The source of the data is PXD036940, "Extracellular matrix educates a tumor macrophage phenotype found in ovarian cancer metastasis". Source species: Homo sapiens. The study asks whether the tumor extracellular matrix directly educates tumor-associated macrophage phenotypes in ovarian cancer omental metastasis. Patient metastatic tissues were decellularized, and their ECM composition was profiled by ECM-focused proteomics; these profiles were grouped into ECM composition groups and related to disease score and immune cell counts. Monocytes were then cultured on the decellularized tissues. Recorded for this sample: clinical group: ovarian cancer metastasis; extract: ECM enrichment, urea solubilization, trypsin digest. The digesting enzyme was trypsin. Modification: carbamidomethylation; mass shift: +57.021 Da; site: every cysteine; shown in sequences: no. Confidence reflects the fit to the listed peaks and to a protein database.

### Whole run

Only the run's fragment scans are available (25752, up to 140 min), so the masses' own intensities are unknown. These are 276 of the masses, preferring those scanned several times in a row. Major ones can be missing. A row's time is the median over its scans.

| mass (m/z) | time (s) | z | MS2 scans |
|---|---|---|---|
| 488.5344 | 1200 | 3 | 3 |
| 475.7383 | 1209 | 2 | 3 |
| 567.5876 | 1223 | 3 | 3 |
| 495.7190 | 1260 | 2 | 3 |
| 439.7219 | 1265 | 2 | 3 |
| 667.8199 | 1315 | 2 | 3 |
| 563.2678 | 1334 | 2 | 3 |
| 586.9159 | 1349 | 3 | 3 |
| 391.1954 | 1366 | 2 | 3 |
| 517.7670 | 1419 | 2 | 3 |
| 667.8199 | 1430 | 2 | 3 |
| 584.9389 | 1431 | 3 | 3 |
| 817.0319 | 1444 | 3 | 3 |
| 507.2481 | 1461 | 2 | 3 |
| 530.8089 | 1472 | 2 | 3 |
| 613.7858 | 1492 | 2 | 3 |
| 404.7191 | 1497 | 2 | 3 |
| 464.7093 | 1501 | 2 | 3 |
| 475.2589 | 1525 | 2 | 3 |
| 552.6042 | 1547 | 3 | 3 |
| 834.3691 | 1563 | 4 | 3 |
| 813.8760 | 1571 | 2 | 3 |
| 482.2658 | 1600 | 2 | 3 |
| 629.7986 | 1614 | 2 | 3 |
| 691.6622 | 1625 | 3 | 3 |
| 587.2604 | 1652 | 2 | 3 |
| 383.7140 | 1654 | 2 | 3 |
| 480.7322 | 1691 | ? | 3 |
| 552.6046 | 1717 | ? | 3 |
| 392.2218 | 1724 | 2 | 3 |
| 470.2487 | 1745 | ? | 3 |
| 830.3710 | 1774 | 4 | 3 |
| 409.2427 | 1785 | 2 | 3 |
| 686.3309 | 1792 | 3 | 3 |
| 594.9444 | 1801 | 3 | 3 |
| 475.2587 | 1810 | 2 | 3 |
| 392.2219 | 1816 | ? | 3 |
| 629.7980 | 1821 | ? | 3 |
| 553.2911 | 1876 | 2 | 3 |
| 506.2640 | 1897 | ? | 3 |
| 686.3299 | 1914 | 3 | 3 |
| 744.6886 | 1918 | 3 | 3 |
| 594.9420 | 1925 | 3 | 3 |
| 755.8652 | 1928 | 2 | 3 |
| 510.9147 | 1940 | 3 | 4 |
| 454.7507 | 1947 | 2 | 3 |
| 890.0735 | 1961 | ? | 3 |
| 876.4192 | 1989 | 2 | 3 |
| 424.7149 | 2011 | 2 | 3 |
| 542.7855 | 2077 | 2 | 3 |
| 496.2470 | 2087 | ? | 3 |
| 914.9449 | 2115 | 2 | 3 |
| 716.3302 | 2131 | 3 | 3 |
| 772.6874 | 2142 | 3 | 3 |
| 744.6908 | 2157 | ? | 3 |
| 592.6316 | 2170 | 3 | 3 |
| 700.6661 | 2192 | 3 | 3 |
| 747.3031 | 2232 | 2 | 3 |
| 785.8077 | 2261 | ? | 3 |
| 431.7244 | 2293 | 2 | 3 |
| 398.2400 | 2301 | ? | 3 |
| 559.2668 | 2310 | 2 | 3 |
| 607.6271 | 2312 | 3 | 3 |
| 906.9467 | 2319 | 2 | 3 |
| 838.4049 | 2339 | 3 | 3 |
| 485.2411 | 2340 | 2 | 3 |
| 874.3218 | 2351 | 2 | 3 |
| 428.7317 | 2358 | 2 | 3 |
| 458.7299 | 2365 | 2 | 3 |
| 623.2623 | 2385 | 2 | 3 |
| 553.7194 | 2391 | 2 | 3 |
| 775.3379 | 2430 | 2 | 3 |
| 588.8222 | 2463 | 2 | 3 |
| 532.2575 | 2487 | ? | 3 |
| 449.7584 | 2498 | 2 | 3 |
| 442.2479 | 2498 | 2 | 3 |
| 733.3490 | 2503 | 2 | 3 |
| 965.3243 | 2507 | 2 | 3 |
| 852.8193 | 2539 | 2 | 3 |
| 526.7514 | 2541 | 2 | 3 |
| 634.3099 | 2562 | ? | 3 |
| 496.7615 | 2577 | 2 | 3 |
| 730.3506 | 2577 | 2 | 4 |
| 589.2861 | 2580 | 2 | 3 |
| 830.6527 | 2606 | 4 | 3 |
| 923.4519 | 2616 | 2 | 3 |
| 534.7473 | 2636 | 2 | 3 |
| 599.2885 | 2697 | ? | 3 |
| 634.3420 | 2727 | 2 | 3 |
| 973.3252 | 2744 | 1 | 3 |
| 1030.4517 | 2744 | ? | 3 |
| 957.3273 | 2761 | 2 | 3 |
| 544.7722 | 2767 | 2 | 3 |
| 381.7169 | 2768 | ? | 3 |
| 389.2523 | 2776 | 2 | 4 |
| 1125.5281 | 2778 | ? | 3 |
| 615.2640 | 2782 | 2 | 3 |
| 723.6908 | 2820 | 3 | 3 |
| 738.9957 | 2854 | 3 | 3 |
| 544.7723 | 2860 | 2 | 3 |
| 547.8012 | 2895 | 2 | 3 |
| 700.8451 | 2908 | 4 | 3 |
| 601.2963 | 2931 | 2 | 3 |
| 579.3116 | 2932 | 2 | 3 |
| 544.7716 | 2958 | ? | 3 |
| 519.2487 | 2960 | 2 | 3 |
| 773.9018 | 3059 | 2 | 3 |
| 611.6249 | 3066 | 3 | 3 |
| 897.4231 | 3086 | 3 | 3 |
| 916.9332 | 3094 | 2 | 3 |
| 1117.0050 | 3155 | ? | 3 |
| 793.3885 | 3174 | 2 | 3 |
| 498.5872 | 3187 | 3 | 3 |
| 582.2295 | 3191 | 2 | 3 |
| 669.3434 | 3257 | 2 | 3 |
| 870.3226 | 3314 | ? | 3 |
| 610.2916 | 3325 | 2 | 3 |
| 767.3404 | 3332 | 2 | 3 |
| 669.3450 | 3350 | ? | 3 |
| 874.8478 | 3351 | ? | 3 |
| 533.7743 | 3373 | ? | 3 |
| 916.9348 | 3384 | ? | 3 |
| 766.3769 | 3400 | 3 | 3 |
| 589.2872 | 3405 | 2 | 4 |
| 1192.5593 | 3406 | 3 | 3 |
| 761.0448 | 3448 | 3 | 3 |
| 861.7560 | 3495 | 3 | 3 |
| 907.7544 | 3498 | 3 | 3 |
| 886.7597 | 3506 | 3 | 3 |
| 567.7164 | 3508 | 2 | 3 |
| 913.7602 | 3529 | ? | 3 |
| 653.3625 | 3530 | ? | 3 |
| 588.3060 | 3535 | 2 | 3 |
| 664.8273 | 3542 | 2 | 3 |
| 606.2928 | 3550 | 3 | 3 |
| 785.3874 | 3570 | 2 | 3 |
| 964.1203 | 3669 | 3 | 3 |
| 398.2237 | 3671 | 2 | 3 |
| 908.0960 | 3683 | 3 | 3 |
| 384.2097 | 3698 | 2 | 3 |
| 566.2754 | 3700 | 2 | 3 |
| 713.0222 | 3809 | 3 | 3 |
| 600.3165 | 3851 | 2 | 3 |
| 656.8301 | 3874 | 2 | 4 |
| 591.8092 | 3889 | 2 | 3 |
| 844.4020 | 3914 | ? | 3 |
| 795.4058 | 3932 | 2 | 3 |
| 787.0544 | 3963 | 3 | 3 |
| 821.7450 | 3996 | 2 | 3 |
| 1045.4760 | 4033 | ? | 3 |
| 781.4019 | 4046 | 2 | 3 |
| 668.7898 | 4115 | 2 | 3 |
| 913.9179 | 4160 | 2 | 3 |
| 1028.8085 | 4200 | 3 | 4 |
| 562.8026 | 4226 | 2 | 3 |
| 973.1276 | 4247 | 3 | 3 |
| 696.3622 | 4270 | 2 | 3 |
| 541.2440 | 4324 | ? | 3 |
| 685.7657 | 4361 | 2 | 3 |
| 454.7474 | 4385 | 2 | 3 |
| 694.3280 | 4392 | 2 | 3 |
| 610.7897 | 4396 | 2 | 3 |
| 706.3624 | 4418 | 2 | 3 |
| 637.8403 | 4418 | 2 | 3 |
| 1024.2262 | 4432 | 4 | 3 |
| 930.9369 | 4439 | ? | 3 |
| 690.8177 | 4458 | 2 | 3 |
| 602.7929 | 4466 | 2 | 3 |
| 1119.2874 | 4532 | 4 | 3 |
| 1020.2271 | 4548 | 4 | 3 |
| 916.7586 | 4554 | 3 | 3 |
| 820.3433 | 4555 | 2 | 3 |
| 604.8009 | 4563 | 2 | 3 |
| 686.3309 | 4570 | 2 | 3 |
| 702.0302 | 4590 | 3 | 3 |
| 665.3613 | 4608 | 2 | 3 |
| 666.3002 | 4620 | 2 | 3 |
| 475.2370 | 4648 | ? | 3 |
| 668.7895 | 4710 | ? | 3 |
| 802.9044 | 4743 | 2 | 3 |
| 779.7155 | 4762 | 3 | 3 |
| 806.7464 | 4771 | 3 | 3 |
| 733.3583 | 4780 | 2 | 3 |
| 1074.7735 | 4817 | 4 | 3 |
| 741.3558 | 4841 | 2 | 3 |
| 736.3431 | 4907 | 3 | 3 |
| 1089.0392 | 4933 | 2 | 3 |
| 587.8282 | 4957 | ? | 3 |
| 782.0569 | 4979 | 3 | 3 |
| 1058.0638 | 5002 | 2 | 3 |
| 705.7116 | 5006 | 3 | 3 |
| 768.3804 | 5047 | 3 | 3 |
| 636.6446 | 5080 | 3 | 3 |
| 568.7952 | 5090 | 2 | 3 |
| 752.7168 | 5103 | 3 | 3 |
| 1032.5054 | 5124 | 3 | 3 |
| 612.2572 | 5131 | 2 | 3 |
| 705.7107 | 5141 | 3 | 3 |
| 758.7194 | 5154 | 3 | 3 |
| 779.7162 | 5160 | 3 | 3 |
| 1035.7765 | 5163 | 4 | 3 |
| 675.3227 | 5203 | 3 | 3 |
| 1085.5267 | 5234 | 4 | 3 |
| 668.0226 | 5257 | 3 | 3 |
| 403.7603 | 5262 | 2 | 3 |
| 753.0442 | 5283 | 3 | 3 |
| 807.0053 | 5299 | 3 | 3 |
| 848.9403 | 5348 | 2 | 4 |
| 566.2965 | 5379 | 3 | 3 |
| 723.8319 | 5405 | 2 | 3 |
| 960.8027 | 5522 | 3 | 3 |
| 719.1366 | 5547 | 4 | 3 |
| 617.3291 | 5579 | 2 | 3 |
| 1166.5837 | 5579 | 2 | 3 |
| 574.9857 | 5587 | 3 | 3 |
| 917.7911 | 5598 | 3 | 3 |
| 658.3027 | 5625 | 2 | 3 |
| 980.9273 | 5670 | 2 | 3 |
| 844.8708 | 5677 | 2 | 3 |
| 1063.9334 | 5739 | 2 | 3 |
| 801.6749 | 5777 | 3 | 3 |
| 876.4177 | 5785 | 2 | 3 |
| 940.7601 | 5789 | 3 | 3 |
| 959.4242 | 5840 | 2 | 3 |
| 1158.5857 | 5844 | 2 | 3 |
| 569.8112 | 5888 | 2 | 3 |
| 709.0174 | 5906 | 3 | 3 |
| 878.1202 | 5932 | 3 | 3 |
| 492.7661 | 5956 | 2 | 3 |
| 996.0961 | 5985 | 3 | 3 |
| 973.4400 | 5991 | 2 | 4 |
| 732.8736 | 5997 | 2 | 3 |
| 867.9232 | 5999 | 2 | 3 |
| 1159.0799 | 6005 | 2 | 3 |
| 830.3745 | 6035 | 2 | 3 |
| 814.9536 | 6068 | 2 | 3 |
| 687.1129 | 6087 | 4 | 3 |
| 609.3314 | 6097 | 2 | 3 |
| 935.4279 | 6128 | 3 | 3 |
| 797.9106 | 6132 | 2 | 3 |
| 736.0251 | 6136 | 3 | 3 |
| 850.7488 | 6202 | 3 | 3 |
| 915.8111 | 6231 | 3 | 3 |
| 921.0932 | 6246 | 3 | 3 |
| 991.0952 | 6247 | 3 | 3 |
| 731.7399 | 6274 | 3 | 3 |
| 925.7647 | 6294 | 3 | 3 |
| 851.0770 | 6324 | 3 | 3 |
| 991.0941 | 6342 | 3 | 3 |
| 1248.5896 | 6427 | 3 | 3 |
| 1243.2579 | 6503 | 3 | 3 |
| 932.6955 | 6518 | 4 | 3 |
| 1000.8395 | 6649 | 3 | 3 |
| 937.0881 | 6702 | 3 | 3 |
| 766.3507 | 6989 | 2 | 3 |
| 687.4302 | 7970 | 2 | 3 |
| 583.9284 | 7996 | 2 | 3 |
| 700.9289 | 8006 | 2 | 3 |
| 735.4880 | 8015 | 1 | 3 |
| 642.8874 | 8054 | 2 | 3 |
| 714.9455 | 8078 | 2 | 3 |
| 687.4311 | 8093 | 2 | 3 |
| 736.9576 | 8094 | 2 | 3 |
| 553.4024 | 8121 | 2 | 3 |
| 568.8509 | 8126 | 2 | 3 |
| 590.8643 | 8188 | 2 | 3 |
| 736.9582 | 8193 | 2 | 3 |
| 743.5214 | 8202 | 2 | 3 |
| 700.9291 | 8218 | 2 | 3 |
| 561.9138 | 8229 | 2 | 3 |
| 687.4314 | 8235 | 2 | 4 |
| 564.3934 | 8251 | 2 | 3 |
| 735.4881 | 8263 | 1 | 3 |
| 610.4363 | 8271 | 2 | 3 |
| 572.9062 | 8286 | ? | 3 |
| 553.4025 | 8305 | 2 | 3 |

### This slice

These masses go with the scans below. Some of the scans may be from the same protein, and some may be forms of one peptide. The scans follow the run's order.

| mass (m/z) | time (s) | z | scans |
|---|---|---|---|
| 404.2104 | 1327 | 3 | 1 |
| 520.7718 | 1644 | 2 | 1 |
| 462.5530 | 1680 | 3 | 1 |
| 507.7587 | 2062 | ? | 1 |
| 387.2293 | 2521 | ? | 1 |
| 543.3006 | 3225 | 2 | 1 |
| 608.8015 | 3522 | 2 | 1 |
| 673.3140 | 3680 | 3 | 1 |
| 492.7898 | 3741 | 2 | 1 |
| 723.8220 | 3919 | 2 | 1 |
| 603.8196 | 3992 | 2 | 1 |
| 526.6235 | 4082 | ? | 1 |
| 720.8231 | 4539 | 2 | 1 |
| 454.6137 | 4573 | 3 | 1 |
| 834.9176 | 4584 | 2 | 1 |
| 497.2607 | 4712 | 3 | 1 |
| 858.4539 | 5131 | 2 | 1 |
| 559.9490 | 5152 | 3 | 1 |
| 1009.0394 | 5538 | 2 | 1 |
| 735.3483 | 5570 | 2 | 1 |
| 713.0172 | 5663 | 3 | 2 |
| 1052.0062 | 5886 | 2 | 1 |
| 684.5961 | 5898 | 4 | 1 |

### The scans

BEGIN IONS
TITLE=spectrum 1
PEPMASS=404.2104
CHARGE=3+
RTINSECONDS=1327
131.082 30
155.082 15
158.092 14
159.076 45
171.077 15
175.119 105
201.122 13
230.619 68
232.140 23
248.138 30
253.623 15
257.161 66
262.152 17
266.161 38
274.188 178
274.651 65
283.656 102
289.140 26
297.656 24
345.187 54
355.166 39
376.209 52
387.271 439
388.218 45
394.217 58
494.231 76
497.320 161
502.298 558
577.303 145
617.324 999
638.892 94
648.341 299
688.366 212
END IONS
Sequences that fit: {"HKQEADDIVR": "near certain, 99%"}
Ions assigned: 158.09 -> y1-NH3, 175.12 -> y1, 253.62 -> b4-NH3++, 257.16 -> y2-NH3, 266.16 -> b2, 274.19 -> y2, 289.14 -> b5-NH3++, 297.66 -> b5++, 355.17 -> b6++, 376.21 -> b3-H2O, 387.27 -> y3, 394.22 -> b3, 502.30 -> y4, 617.32 -> y5, 688.37 -> y6

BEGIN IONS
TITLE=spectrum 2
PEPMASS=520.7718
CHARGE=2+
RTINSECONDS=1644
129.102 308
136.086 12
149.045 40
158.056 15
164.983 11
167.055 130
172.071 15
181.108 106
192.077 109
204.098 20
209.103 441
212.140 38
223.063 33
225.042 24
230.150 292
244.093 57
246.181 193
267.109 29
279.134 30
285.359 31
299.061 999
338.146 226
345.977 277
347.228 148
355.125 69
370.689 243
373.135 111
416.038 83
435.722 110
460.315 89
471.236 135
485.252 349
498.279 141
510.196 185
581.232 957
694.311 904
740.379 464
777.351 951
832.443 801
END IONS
Sequences that fit: {"AHENEITKV": "near certain, 99%"}
Ions assigned: 181.11 -> a2, 209.10 -> b2, 212.14 -> int. TK-H2O, 230.15 -> int. TK, 244.09 -> int. EN, 246.18 -> y2, 267.11 -> int. HE, 338.15 -> b3, 347.23 -> y3, 355.13 -> int. ENE-H2O, 373.14 -> int. ENE, 460.32 -> y4, 485.25 -> y8++, 510.20 -> int. HENE, 581.23 -> b5, 694.31 -> b6, 777.35 -> b7-H2O, 832.44 -> y7

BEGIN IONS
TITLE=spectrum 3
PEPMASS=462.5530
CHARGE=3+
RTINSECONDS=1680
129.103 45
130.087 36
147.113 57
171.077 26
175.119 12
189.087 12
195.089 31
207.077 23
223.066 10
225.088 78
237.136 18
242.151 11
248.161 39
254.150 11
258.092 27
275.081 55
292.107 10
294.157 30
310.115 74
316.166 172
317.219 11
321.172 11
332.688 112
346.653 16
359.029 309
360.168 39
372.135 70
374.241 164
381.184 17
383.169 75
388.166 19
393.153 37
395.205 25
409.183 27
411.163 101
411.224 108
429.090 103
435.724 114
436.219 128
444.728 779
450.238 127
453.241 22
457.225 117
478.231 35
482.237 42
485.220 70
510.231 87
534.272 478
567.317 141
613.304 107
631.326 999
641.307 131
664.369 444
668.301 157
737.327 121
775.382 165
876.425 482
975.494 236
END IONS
Sequences that fit: {"TDGHVTGSPCGGIK": "near certain, 99%"}
Ions assigned: 129.10 -> y1-H2O, 130.09 -> y1-NH3, 147.11 -> y1, 189.09 -> a2, 195.09 -> int. GH, 237.14 -> int. HV, 258.09 -> int. PC, 275.08 -> int. CGG, 294.16 -> int. GHV, 310.12 -> int. DGH, 316.17 -> y6++, 317.22 -> y3, 372.14 -> int. PCGG, 374.24 -> y4, 383.17 -> a4, 388.17 -> int. CGGI, 393.15 -> b4-H2O, 395.21 -> int. GHVT, 409.18 -> int. DGHV, 411.16 -> b4, 482.24 -> a5, 485.22 -> int. PCGGI, 510.23 -> b5, 534.27 -> y5, 631.33 -> y6, 668.30 -> b7, 737.33 -> b8-H2O, 775.38 -> y8, 876.43 -> y9, 975.49 -> y10

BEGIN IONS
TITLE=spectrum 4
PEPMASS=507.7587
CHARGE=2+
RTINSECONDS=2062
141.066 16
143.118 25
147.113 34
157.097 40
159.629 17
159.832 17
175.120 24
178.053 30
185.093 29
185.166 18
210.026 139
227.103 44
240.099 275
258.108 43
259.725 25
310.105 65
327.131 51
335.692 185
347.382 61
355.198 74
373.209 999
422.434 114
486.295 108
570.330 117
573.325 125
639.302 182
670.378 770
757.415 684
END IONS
Sequences that fit: {"EQSPSLPEK": "near certain, 99%"}
Ions assigned: 147.11 -> y1, 157.10 -> int. SP-CO, 185.09 -> int. SP, 227.10 -> int. PE, 240.10 -> b2-H2O, 258.11 -> b2, 327.13 -> b3-H2O, 335.69 -> y6++, 355.20 -> y3-H2O, 373.21 -> y3, 486.30 -> y4, 573.33 -> y5, 670.38 -> y6, 757.42 -> y7

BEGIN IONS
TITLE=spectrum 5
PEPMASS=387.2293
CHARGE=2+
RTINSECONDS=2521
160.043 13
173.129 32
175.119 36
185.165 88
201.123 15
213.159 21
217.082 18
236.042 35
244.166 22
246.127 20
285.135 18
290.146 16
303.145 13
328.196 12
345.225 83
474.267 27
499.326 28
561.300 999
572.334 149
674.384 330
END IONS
Sequences that fit: {"VLSELGR": "near certain, 99%"}
Ions assigned: 173.13 -> int. LS-CO, 175.12 -> y1, 185.17 -> a2, 201.12 -> int. LS, 213.16 -> b2, 217.08 -> int. SE, 328.20 -> y3-NH3, 345.23 -> y3, 474.27 -> y4, 561.30 -> y5, 674.38 -> y6

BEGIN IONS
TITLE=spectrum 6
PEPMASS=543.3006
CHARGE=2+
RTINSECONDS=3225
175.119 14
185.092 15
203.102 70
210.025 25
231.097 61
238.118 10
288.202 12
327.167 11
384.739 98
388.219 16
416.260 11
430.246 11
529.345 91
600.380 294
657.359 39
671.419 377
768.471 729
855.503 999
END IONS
Sequences that fit: {"TESPAALQLR": "near certain, 99%"}
Ions assigned: 175.12 -> y1, 185.09 -> int. SP, 203.10 -> a2, 231.10 -> b2, 288.20 -> y2, 327.17 -> int. SPAA, 384.74 -> y7++, 416.26 -> y3, 529.35 -> y4, 600.38 -> y5, 671.42 -> y6, 768.47 -> y7, 855.50 -> y8

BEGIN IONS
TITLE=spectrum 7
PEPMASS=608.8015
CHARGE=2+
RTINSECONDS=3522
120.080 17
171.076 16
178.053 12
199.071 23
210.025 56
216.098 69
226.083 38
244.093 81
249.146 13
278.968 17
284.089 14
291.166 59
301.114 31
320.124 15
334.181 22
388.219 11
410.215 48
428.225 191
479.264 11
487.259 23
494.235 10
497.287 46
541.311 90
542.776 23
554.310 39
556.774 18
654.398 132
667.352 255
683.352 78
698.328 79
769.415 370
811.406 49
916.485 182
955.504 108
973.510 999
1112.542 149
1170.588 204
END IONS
Sequences that fit: {"NEGFDLLHSGK": "near certain, 99%"}
Ions assigned: 120.08 -> imm. F, 216.10 -> a2, 226.08 -> b2-H2O, 244.09 -> b2, 284.09 -> b3-NH3, 291.17 -> y3, 301.11 -> b3, 320.12 -> int. GFD, 410.22 -> y4-H2O, 428.23 -> y4, 479.26 -> int. DLLH, 487.26 -> y9++, 541.31 -> y5, 542.78 -> y10-H2O++, 654.40 -> y6, 769.42 -> y7, 916.49 -> y8, 955.50 -> y9-H2O, 973.51 -> y9

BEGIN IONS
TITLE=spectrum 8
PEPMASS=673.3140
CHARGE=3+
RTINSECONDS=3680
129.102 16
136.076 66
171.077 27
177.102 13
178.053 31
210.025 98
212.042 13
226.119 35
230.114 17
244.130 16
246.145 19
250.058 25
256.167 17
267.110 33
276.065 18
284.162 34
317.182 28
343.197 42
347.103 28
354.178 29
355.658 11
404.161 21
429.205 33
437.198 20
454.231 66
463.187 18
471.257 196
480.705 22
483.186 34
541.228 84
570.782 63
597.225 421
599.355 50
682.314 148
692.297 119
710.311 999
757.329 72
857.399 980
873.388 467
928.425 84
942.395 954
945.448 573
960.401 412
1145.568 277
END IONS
Sequences that fit: {"HESENLYSIACDKPQQV": "near certain, 99%"}
Ions assigned: 136.08 -> imm. Y, 226.12 -> int. PQ, 244.13 -> int. DK, 246.15 -> y2, 267.11 -> b2, 276.07 -> int. CD, 347.10 -> int. ACD, 354.18 -> int. PQQ, 355.66 -> b6++, 404.16 -> int. CDK, 437.20 -> b7++, 454.23 -> y4-NH3, 471.26 -> y4, 480.71 -> b8++, 483.19 -> b4, 597.23 -> b5, 599.36 -> y5, 682.31 -> a6, 692.30 -> b6-H2O, 710.31 -> b6, 857.40 -> y7-NH3, 873.39 -> b7, 928.43 -> y8-NH3, 942.40 -> b8-H2O, 945.45 -> y8, 960.40 -> b8, 1145.57 -> y10

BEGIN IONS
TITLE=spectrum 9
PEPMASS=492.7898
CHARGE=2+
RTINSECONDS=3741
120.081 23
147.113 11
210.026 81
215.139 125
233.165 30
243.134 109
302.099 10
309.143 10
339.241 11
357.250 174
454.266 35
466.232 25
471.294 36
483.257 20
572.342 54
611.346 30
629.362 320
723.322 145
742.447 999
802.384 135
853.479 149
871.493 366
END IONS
Sequences that fit: {"IELGTNPLK": "toss-up, 50%", "LELGTNPLK": "toss-up, 50%"}
The sequence fits with Ile and with Leu.
Ions assigned (first sequence): 147.11 -> y1, 215.14 -> a2, 243.13 -> b2, 339.24 -> y3-H2O, 357.25 -> y3, 454.27 -> y4-NH3, 471.29 -> y4, 572.34 -> y5, 611.35 -> y6-H2O, 629.36 -> y6, 742.45 -> y7, 853.48 -> y8-H2O, 871.49 -> y8

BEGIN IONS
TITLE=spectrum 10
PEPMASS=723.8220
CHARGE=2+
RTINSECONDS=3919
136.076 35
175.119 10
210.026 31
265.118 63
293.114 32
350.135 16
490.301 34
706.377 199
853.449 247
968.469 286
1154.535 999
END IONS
Sequences that fit: {"YEGEDFSETLTR": "near certain, 99%"}
Ions assigned: 136.08 -> imm. Y, 175.12 -> y1, 265.12 -> a2, 293.11 -> b2, 350.14 -> b3, 490.30 -> y4, 706.38 -> y6, 853.45 -> y7, 968.47 -> y8, 1154.54 -> y10

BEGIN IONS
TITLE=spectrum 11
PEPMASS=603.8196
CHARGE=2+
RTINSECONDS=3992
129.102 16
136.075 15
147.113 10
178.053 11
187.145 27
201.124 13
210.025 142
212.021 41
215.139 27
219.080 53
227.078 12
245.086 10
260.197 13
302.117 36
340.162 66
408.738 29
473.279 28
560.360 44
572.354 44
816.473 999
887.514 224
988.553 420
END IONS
Sequences that fit: {"M(+15.99)ATAPFVQIGR": "near certain, 99%"}
Ions assigned: 219.08 -> b2, 302.12 -> b3-H2O, 408.74 -> y7++, 473.28 -> y4, 572.35 -> y5, 816.47 -> y7, 887.51 -> y8, 988.55 -> y9

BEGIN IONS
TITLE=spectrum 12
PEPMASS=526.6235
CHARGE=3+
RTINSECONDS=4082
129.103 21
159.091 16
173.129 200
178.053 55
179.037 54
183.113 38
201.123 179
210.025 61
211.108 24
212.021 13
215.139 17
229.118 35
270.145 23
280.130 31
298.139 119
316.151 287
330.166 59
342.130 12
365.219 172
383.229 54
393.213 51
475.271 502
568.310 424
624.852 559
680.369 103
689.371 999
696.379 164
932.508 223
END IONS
Sequences that fit: {"SLELWPRPQQAPR": "very likely, 90%"}
Ions assigned: 159.09 -> imm. W, 173.13 -> a2, 183.11 -> b2-H2O, 201.12 -> b2, 330.17 -> b3, 475.27 -> y8++, 568.31 -> y9++, 624.85 -> y10++, 680.37 -> y11-H2O++, 689.37 -> y11++, 696.38 -> y6, 932.51 -> y8-NH3

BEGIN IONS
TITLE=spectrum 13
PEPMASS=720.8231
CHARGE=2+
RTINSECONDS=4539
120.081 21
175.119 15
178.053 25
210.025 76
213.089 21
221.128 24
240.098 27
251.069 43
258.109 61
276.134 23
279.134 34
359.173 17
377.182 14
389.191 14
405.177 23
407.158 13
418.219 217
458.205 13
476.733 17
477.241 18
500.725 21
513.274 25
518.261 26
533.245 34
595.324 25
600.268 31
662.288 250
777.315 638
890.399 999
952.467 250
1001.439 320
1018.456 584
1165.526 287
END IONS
Sequences that fit: {"SSTFQIDEDGWR": "near certain, 99%"}
Ions assigned: 120.08 -> imm. F, 175.12 -> y1, 258.11 -> b3-H2O, 276.13 -> int. FQ, 359.17 -> int. TFQ-H2O, 377.18 -> int. TFQ, 405.18 -> b4-H2O, 418.22 -> y3, 500.73 -> y8-H2O++, 533.25 -> y4, 662.29 -> y5, 777.32 -> y6, 890.40 -> y7, 1001.44 -> y8-NH3, 1018.46 -> y8, 1165.53 -> y9

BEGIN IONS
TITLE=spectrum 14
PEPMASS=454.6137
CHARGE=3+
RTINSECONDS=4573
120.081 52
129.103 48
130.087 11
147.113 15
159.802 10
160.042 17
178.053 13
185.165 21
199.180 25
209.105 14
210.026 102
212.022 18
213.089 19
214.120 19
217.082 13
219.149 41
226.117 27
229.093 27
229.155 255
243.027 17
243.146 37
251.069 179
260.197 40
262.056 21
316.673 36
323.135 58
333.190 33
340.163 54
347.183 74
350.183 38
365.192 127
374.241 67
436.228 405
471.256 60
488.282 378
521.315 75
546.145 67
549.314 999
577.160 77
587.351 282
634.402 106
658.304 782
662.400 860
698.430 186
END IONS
Sequences that fit: {"NLHALILVNNKI": "near certain, 99%"}
Ions assigned: 209.11 -> int. HA, 214.12 -> int. VN, 229.09 -> int. NN, 243.15 -> int. NK, 260.20 -> y2, 347.18 -> b3-H2O, 365.19 -> b3, 374.24 -> y3, 436.23 -> b4, 471.26 -> y4-NH3, 488.28 -> y4, 521.32 -> a5, 549.31 -> b5, 587.35 -> y5, 634.40 -> a6, 662.40 -> b6

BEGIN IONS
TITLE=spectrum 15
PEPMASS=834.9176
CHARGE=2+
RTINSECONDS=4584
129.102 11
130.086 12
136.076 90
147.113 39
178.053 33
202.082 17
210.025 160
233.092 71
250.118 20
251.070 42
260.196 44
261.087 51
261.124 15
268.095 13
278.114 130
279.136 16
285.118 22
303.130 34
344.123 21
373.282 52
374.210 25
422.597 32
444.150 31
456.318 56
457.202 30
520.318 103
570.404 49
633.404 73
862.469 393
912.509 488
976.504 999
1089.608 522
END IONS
Sequences that fit: {"YNSNTLNNDIM(+15.99)LIK": "near certain, 99%"}
Ions assigned: 129.10 -> y1-H2O, 130.09 -> y1-NH3, 136.08 -> imm. Y, 147.11 -> y1, 202.08 -> int. NS, 250.12 -> a2, 260.20 -> y2, 261.09 -> b2-NH3, 278.11 -> b2, 285.12 -> int. SNT-H2O, 303.13 -> int. SNT, 344.12 -> int. NND, 373.28 -> y3, 374.21 -> int. IM(+15.99)L, 456.32 -> y4-CH4SO, 457.20 -> int. LNND, 520.32 -> y4, 633.40 -> y5, 862.47 -> y7, 976.50 -> y8, 1089.61 -> y9

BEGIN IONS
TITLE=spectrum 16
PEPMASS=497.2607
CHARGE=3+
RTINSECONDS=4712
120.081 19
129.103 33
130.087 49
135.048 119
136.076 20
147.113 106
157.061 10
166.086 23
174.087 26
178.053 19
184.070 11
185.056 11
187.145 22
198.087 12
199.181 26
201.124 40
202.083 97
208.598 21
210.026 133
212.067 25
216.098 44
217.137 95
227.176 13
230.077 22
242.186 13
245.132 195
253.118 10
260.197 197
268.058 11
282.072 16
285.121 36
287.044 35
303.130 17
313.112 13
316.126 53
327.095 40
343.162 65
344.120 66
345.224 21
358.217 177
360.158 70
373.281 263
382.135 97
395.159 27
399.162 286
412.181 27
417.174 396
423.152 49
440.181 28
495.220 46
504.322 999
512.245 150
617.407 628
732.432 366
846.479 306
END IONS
Against scan 15, this peptide measures about 179.06 Da lighter. Recurring here: that scan's y1, y2 and y3.
Sequences that fit: {"NSNTLNNDIMLIK": "near certain, 99%"}
Ions assigned: 129.10 -> y1-H2O, 130.09 -> y1-NH3, 147.11 -> y1, 174.09 -> a2, 184.07 -> b2-H2O, 185.06 -> b2-NH3, 187.15 -> y3++, 198.09 -> int. NT-H2O, 199.18 -> int. LI-CO, 202.08 -> b2, 216.10 -> int. NT, 217.14 -> int. IM-CO, 227.18 -> int. LI, 230.08 -> int. ND, 242.19 -> y2-H2O, 245.13 -> int. IM, 260.20 -> y2, 285.12 -> int. SNT-H2O, 303.13 -> int. SNT, 316.13 -> b3, 343.16 -> int. NDI, 344.12 -> int. NND, 358.22 -> int. IML, 360.16 -> int. DIM, 373.28 -> y3, 399.16 -> b4-H2O, 417.17 -> b4, 504.32 -> y4, 512.25 -> b5-H2O, 617.41 -> y5, 732.43 -> y6, 846.48 -> y7

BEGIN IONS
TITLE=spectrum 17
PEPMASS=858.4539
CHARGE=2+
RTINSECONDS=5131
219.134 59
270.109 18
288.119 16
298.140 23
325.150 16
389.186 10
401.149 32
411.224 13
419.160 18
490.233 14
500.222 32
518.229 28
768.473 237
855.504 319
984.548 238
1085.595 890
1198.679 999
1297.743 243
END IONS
Sequences that fit: {"EASMVITESPAALQLR": "very likely, 90%"}
Ions assigned: 270.11 -> b3-H2O, 288.12 -> b3, 389.19 -> int. ASMV, 401.15 -> b4-H2O, 419.16 -> b4, 490.23 -> a5, 500.22 -> b5-H2O, 518.23 -> b5, 768.47 -> y7, 855.50 -> y8, 984.55 -> y9, 1085.60 -> y10, 1198.68 -> y11, 1297.74 -> y12

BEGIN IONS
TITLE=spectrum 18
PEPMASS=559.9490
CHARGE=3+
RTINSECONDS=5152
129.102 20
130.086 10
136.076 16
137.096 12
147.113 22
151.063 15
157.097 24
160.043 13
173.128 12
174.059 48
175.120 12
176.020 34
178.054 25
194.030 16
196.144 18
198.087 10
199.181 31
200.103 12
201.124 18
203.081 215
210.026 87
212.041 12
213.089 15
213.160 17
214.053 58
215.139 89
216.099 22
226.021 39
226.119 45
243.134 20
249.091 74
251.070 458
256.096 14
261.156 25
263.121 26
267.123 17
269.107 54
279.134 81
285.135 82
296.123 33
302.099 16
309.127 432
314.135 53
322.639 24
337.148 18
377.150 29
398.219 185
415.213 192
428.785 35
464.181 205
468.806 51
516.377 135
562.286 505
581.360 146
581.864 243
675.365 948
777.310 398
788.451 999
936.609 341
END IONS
Sequences that fit: {"TM(+15.99)QSPTDILLFHMK": "near certain, 99%"}
Ions assigned: 129.10 -> y1-H2O, 130.09 -> y1-NH3, 147.11 -> y1, 198.09 -> int. QS-H2O, 216.10 -> int. QS, 249.09 -> b2, 269.11 -> int. HM, 285.14 -> int. FH, 296.12 -> int. PTD-H2O, 314.14 -> int. PTD, 377.15 -> b3, 398.22 -> int. LFH, 415.21 -> y3, 464.18 -> b4, 562.29 -> y4, 675.37 -> y5, 777.31 -> b7, 788.45 -> y6

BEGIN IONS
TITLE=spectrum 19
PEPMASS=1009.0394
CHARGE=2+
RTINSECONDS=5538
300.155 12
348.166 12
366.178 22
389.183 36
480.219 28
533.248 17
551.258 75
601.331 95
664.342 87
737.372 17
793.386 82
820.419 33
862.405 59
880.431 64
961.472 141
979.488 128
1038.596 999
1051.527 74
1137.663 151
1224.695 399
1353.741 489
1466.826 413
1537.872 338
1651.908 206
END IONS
Sequences that fit: {"LDHNALESVPLNLPESLR": "very likely, 90%"}
Ions assigned: 348.17 -> b3-H2O, 366.18 -> b3, 480.22 -> b4, 533.25 -> b5-H2O, 551.26 -> b5, 601.33 -> y5, 664.34 -> b6, 793.39 -> b7, 862.41 -> b8-H2O, 961.47 -> b9-H2O, 979.49 -> b9, 1038.60 -> y9, 1137.66 -> y10, 1224.70 -> y11, 1353.74 -> y12, 1466.83 -> y13, 1537.87 -> y14, 1651.91 -> y15

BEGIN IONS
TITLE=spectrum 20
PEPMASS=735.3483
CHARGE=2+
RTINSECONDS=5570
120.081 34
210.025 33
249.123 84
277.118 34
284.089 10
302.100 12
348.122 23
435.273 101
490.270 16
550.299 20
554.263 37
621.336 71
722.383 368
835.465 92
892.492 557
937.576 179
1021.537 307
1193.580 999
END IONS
Sequences that fit: {"FEGDEGLTADFLR": "near certain, 99%"}
Ions assigned: 120.08 -> imm. F, 249.12 -> a2, 277.12 -> b2, 284.09 -> int. EGD-H2O, 302.10 -> int. EGD, 435.27 -> y3, 550.30 -> y4, 621.34 -> y5, 722.38 -> y6, 835.47 -> y7, 892.49 -> y8, 1021.54 -> y9, 1193.58 -> y11

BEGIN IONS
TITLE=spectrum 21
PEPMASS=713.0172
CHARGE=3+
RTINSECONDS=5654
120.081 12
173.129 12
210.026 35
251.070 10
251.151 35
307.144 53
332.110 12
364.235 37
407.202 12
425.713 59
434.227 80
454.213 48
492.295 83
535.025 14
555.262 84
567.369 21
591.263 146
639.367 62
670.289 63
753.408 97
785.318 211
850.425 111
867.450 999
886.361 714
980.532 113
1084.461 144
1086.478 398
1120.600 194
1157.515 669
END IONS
Sequences that fit: {"IHLQFNNIASITDDTFCK": "near certain, 99%"}
Ions assigned: 120.08 -> imm. F, 251.15 -> b2, 307.14 -> y2, 332.11 -> int. TDD, 364.24 -> b3, 425.71 -> b7-NH3++, 434.23 -> b7++, 454.21 -> y3, 492.30 -> b4, 555.26 -> y4, 639.37 -> b5, 670.29 -> y5, 753.41 -> b6, 785.32 -> y6, 850.43 -> b7-NH3, 867.45 -> b7, 886.36 -> y7, 980.53 -> b8, 1086.48 -> y9, 1120.60 -> b10-H2O, 1157.52 -> y10

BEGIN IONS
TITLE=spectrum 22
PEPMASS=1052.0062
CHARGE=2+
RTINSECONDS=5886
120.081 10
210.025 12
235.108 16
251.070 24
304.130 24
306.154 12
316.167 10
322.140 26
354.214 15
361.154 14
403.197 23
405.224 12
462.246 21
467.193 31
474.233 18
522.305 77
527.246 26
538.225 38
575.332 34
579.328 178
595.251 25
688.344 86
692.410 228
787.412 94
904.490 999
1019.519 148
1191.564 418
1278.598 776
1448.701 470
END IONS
Sequences that fit: {"VSFSYAGLSGDDPDLGPAHVV": "very likely, 90%"}
Ions assigned: 120.08 -> imm. F, 235.11 -> int. SF, 304.13 -> int. SFS-H2O, 316.17 -> b3-H2O, 322.14 -> int. SFS, 354.21 -> y3, 403.20 -> b4-H2O, 405.22 -> int. PAHV, 522.31 -> y5, 579.33 -> y6, 692.41 -> y7, 904.49 -> y9, 1019.52 -> y10, 1191.56 -> y12, 1278.60 -> y13, 1448.70 -> y15

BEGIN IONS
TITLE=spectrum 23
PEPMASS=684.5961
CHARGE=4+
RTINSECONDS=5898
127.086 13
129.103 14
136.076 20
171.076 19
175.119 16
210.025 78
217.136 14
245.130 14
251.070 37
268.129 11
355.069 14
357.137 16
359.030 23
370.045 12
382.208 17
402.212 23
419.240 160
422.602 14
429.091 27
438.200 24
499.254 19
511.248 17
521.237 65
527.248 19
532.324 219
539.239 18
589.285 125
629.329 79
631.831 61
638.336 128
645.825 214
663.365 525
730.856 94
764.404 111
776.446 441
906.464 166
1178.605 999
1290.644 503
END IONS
Sequences that fit: {"GP(+15.99)P(+15.99)GRPGLP(+15.99)GADGLP(+15.99)GPP(+15.99)GTMLMLPFR": "long shot, 30%"}
Ions assigned: 171.08 -> b2, 175.12 -> y1, 217.14 -> int. ML-CO, 245.13 -> int. ML, 268.13 -> int. P(+15.99)GP, 402.21 -> y3-NH3, 419.24 -> y3, 438.20 -> int. P(+15.99)GPP(+15.99)G, 527.25 -> int. P(+15.99)GADGL, 532.32 -> y4, 589.29 -> b13++, 629.33 -> y11-H2O++, 638.34 -> y11++, 645.83 -> b14++, 663.37 -> y5, 730.86 -> b16++, 764.40 -> b8, 776.45 -> y6, 1178.61 -> y10, 1290.64 -> b14

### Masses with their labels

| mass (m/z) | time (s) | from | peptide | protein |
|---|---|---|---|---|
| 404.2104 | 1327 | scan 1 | HKQEADDIVR | LAMC1 |
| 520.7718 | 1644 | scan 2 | AHENEITKV | DCN |
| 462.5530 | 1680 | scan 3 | TDGHVTGSPCGGIK | COL6A2 |
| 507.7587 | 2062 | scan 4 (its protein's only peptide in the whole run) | EQSPSLPEK | HSPA12B (rests on one peptide) |
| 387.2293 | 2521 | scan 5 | VLSELGR | IARS2 |
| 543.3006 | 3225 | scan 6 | TESPAALQLR | STOM |
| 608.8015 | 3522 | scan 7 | NEGFDLLHSGK | ADH1B (or a close relative) |
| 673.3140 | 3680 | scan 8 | HESENLYSIACDKPQQV | COL6A2 |
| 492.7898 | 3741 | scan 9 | IELGTNPLK (I or L uncertain) | DCN |
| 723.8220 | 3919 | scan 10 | YEGEDFSETLTR | HSPA5 |
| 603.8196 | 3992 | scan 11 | M(+15.99)ATAPFVQIGR | TMEM43 |
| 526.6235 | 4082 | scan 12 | SLELWPRPQQAPR | LIPE |
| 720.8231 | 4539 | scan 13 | SSTFQIDEDGWR | LAMC1 |
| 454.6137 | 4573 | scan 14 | NLHALILVNNKI | DCN |
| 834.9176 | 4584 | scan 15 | YNSNTLNNDIM(+15.99)LIK | PRSS1 of Bos taurus, a contaminant |
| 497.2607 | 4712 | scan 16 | NSNTLNNDIMLIK | PRSS1 of Bos taurus, a contaminant |
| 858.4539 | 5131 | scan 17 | EASMVITESPAALQLR | STOM |
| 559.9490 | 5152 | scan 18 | TM(+15.99)QSPTDILLFHMK | COL6A2 |
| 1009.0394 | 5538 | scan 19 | LDHNALESVPLNLPESLR | OGN |
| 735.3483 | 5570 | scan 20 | FEGDEGLTADFLR | LIPE |
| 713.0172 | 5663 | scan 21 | IHLQFNNIASITDDTFCK | OGN |
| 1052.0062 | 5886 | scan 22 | VSFSYAGLSGDDPDLGPAHVV | TMEM43 |
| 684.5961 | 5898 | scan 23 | GP(+15.99)P(+15.99)GRPGLP(+15.99)GADGLP(+15.99)GPP(+15.99)GTMLMLPFR (only a guess) | COL5A1 (or a close relative), if the peptide is right |

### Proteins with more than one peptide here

- Scans 1 and 13: 2 peptides of Laminin subunit gamma-1 (LAMC1, P11047). These scans cover residues 516-527 and 1190-1199 of its 1609 residues.
- Scans 2, 9 and 14: 3 peptides of Decorin (DCN, P07585). These scans cover residues 106-117, 157-165 and 179-187 of its 359 residues.
- Scans 3, 8 and 18: 3 peptides of Collagen alpha-2(VI) chain (COL6A2, P12110). These scans cover residues 58-71, 161-174 and 767-783 of its 1019 residues.
- Scans 6 and 17: 2 peptides of Stomatin (STOM, P27105). These scans cover residues 236-251 of its 288 residues.
- Scans 11 and 22: 2 peptides of Transmembrane protein 43 (TMEM43, Q9BTV4). These scans cover residues 179-189 and 241-261 of its 400 residues.
- Scans 12 and 20: 2 peptides of Hormone-sensitive lipase (LIPE, Q05469). These scans cover residues 443-455 and 630-642 of its 1076 residues.
- Scans 15 and 16: 2 peptides of Serine protease 1 (PRSS1, P00760, Bos taurus), a common contaminant. These scans cover residues 99-112 of its 246 residues.
- Scans 19 and 21: 2 peptides of Mimecan (OGN, P20774). These scans cover residues 220-237 and 239-256 of its 298 residues.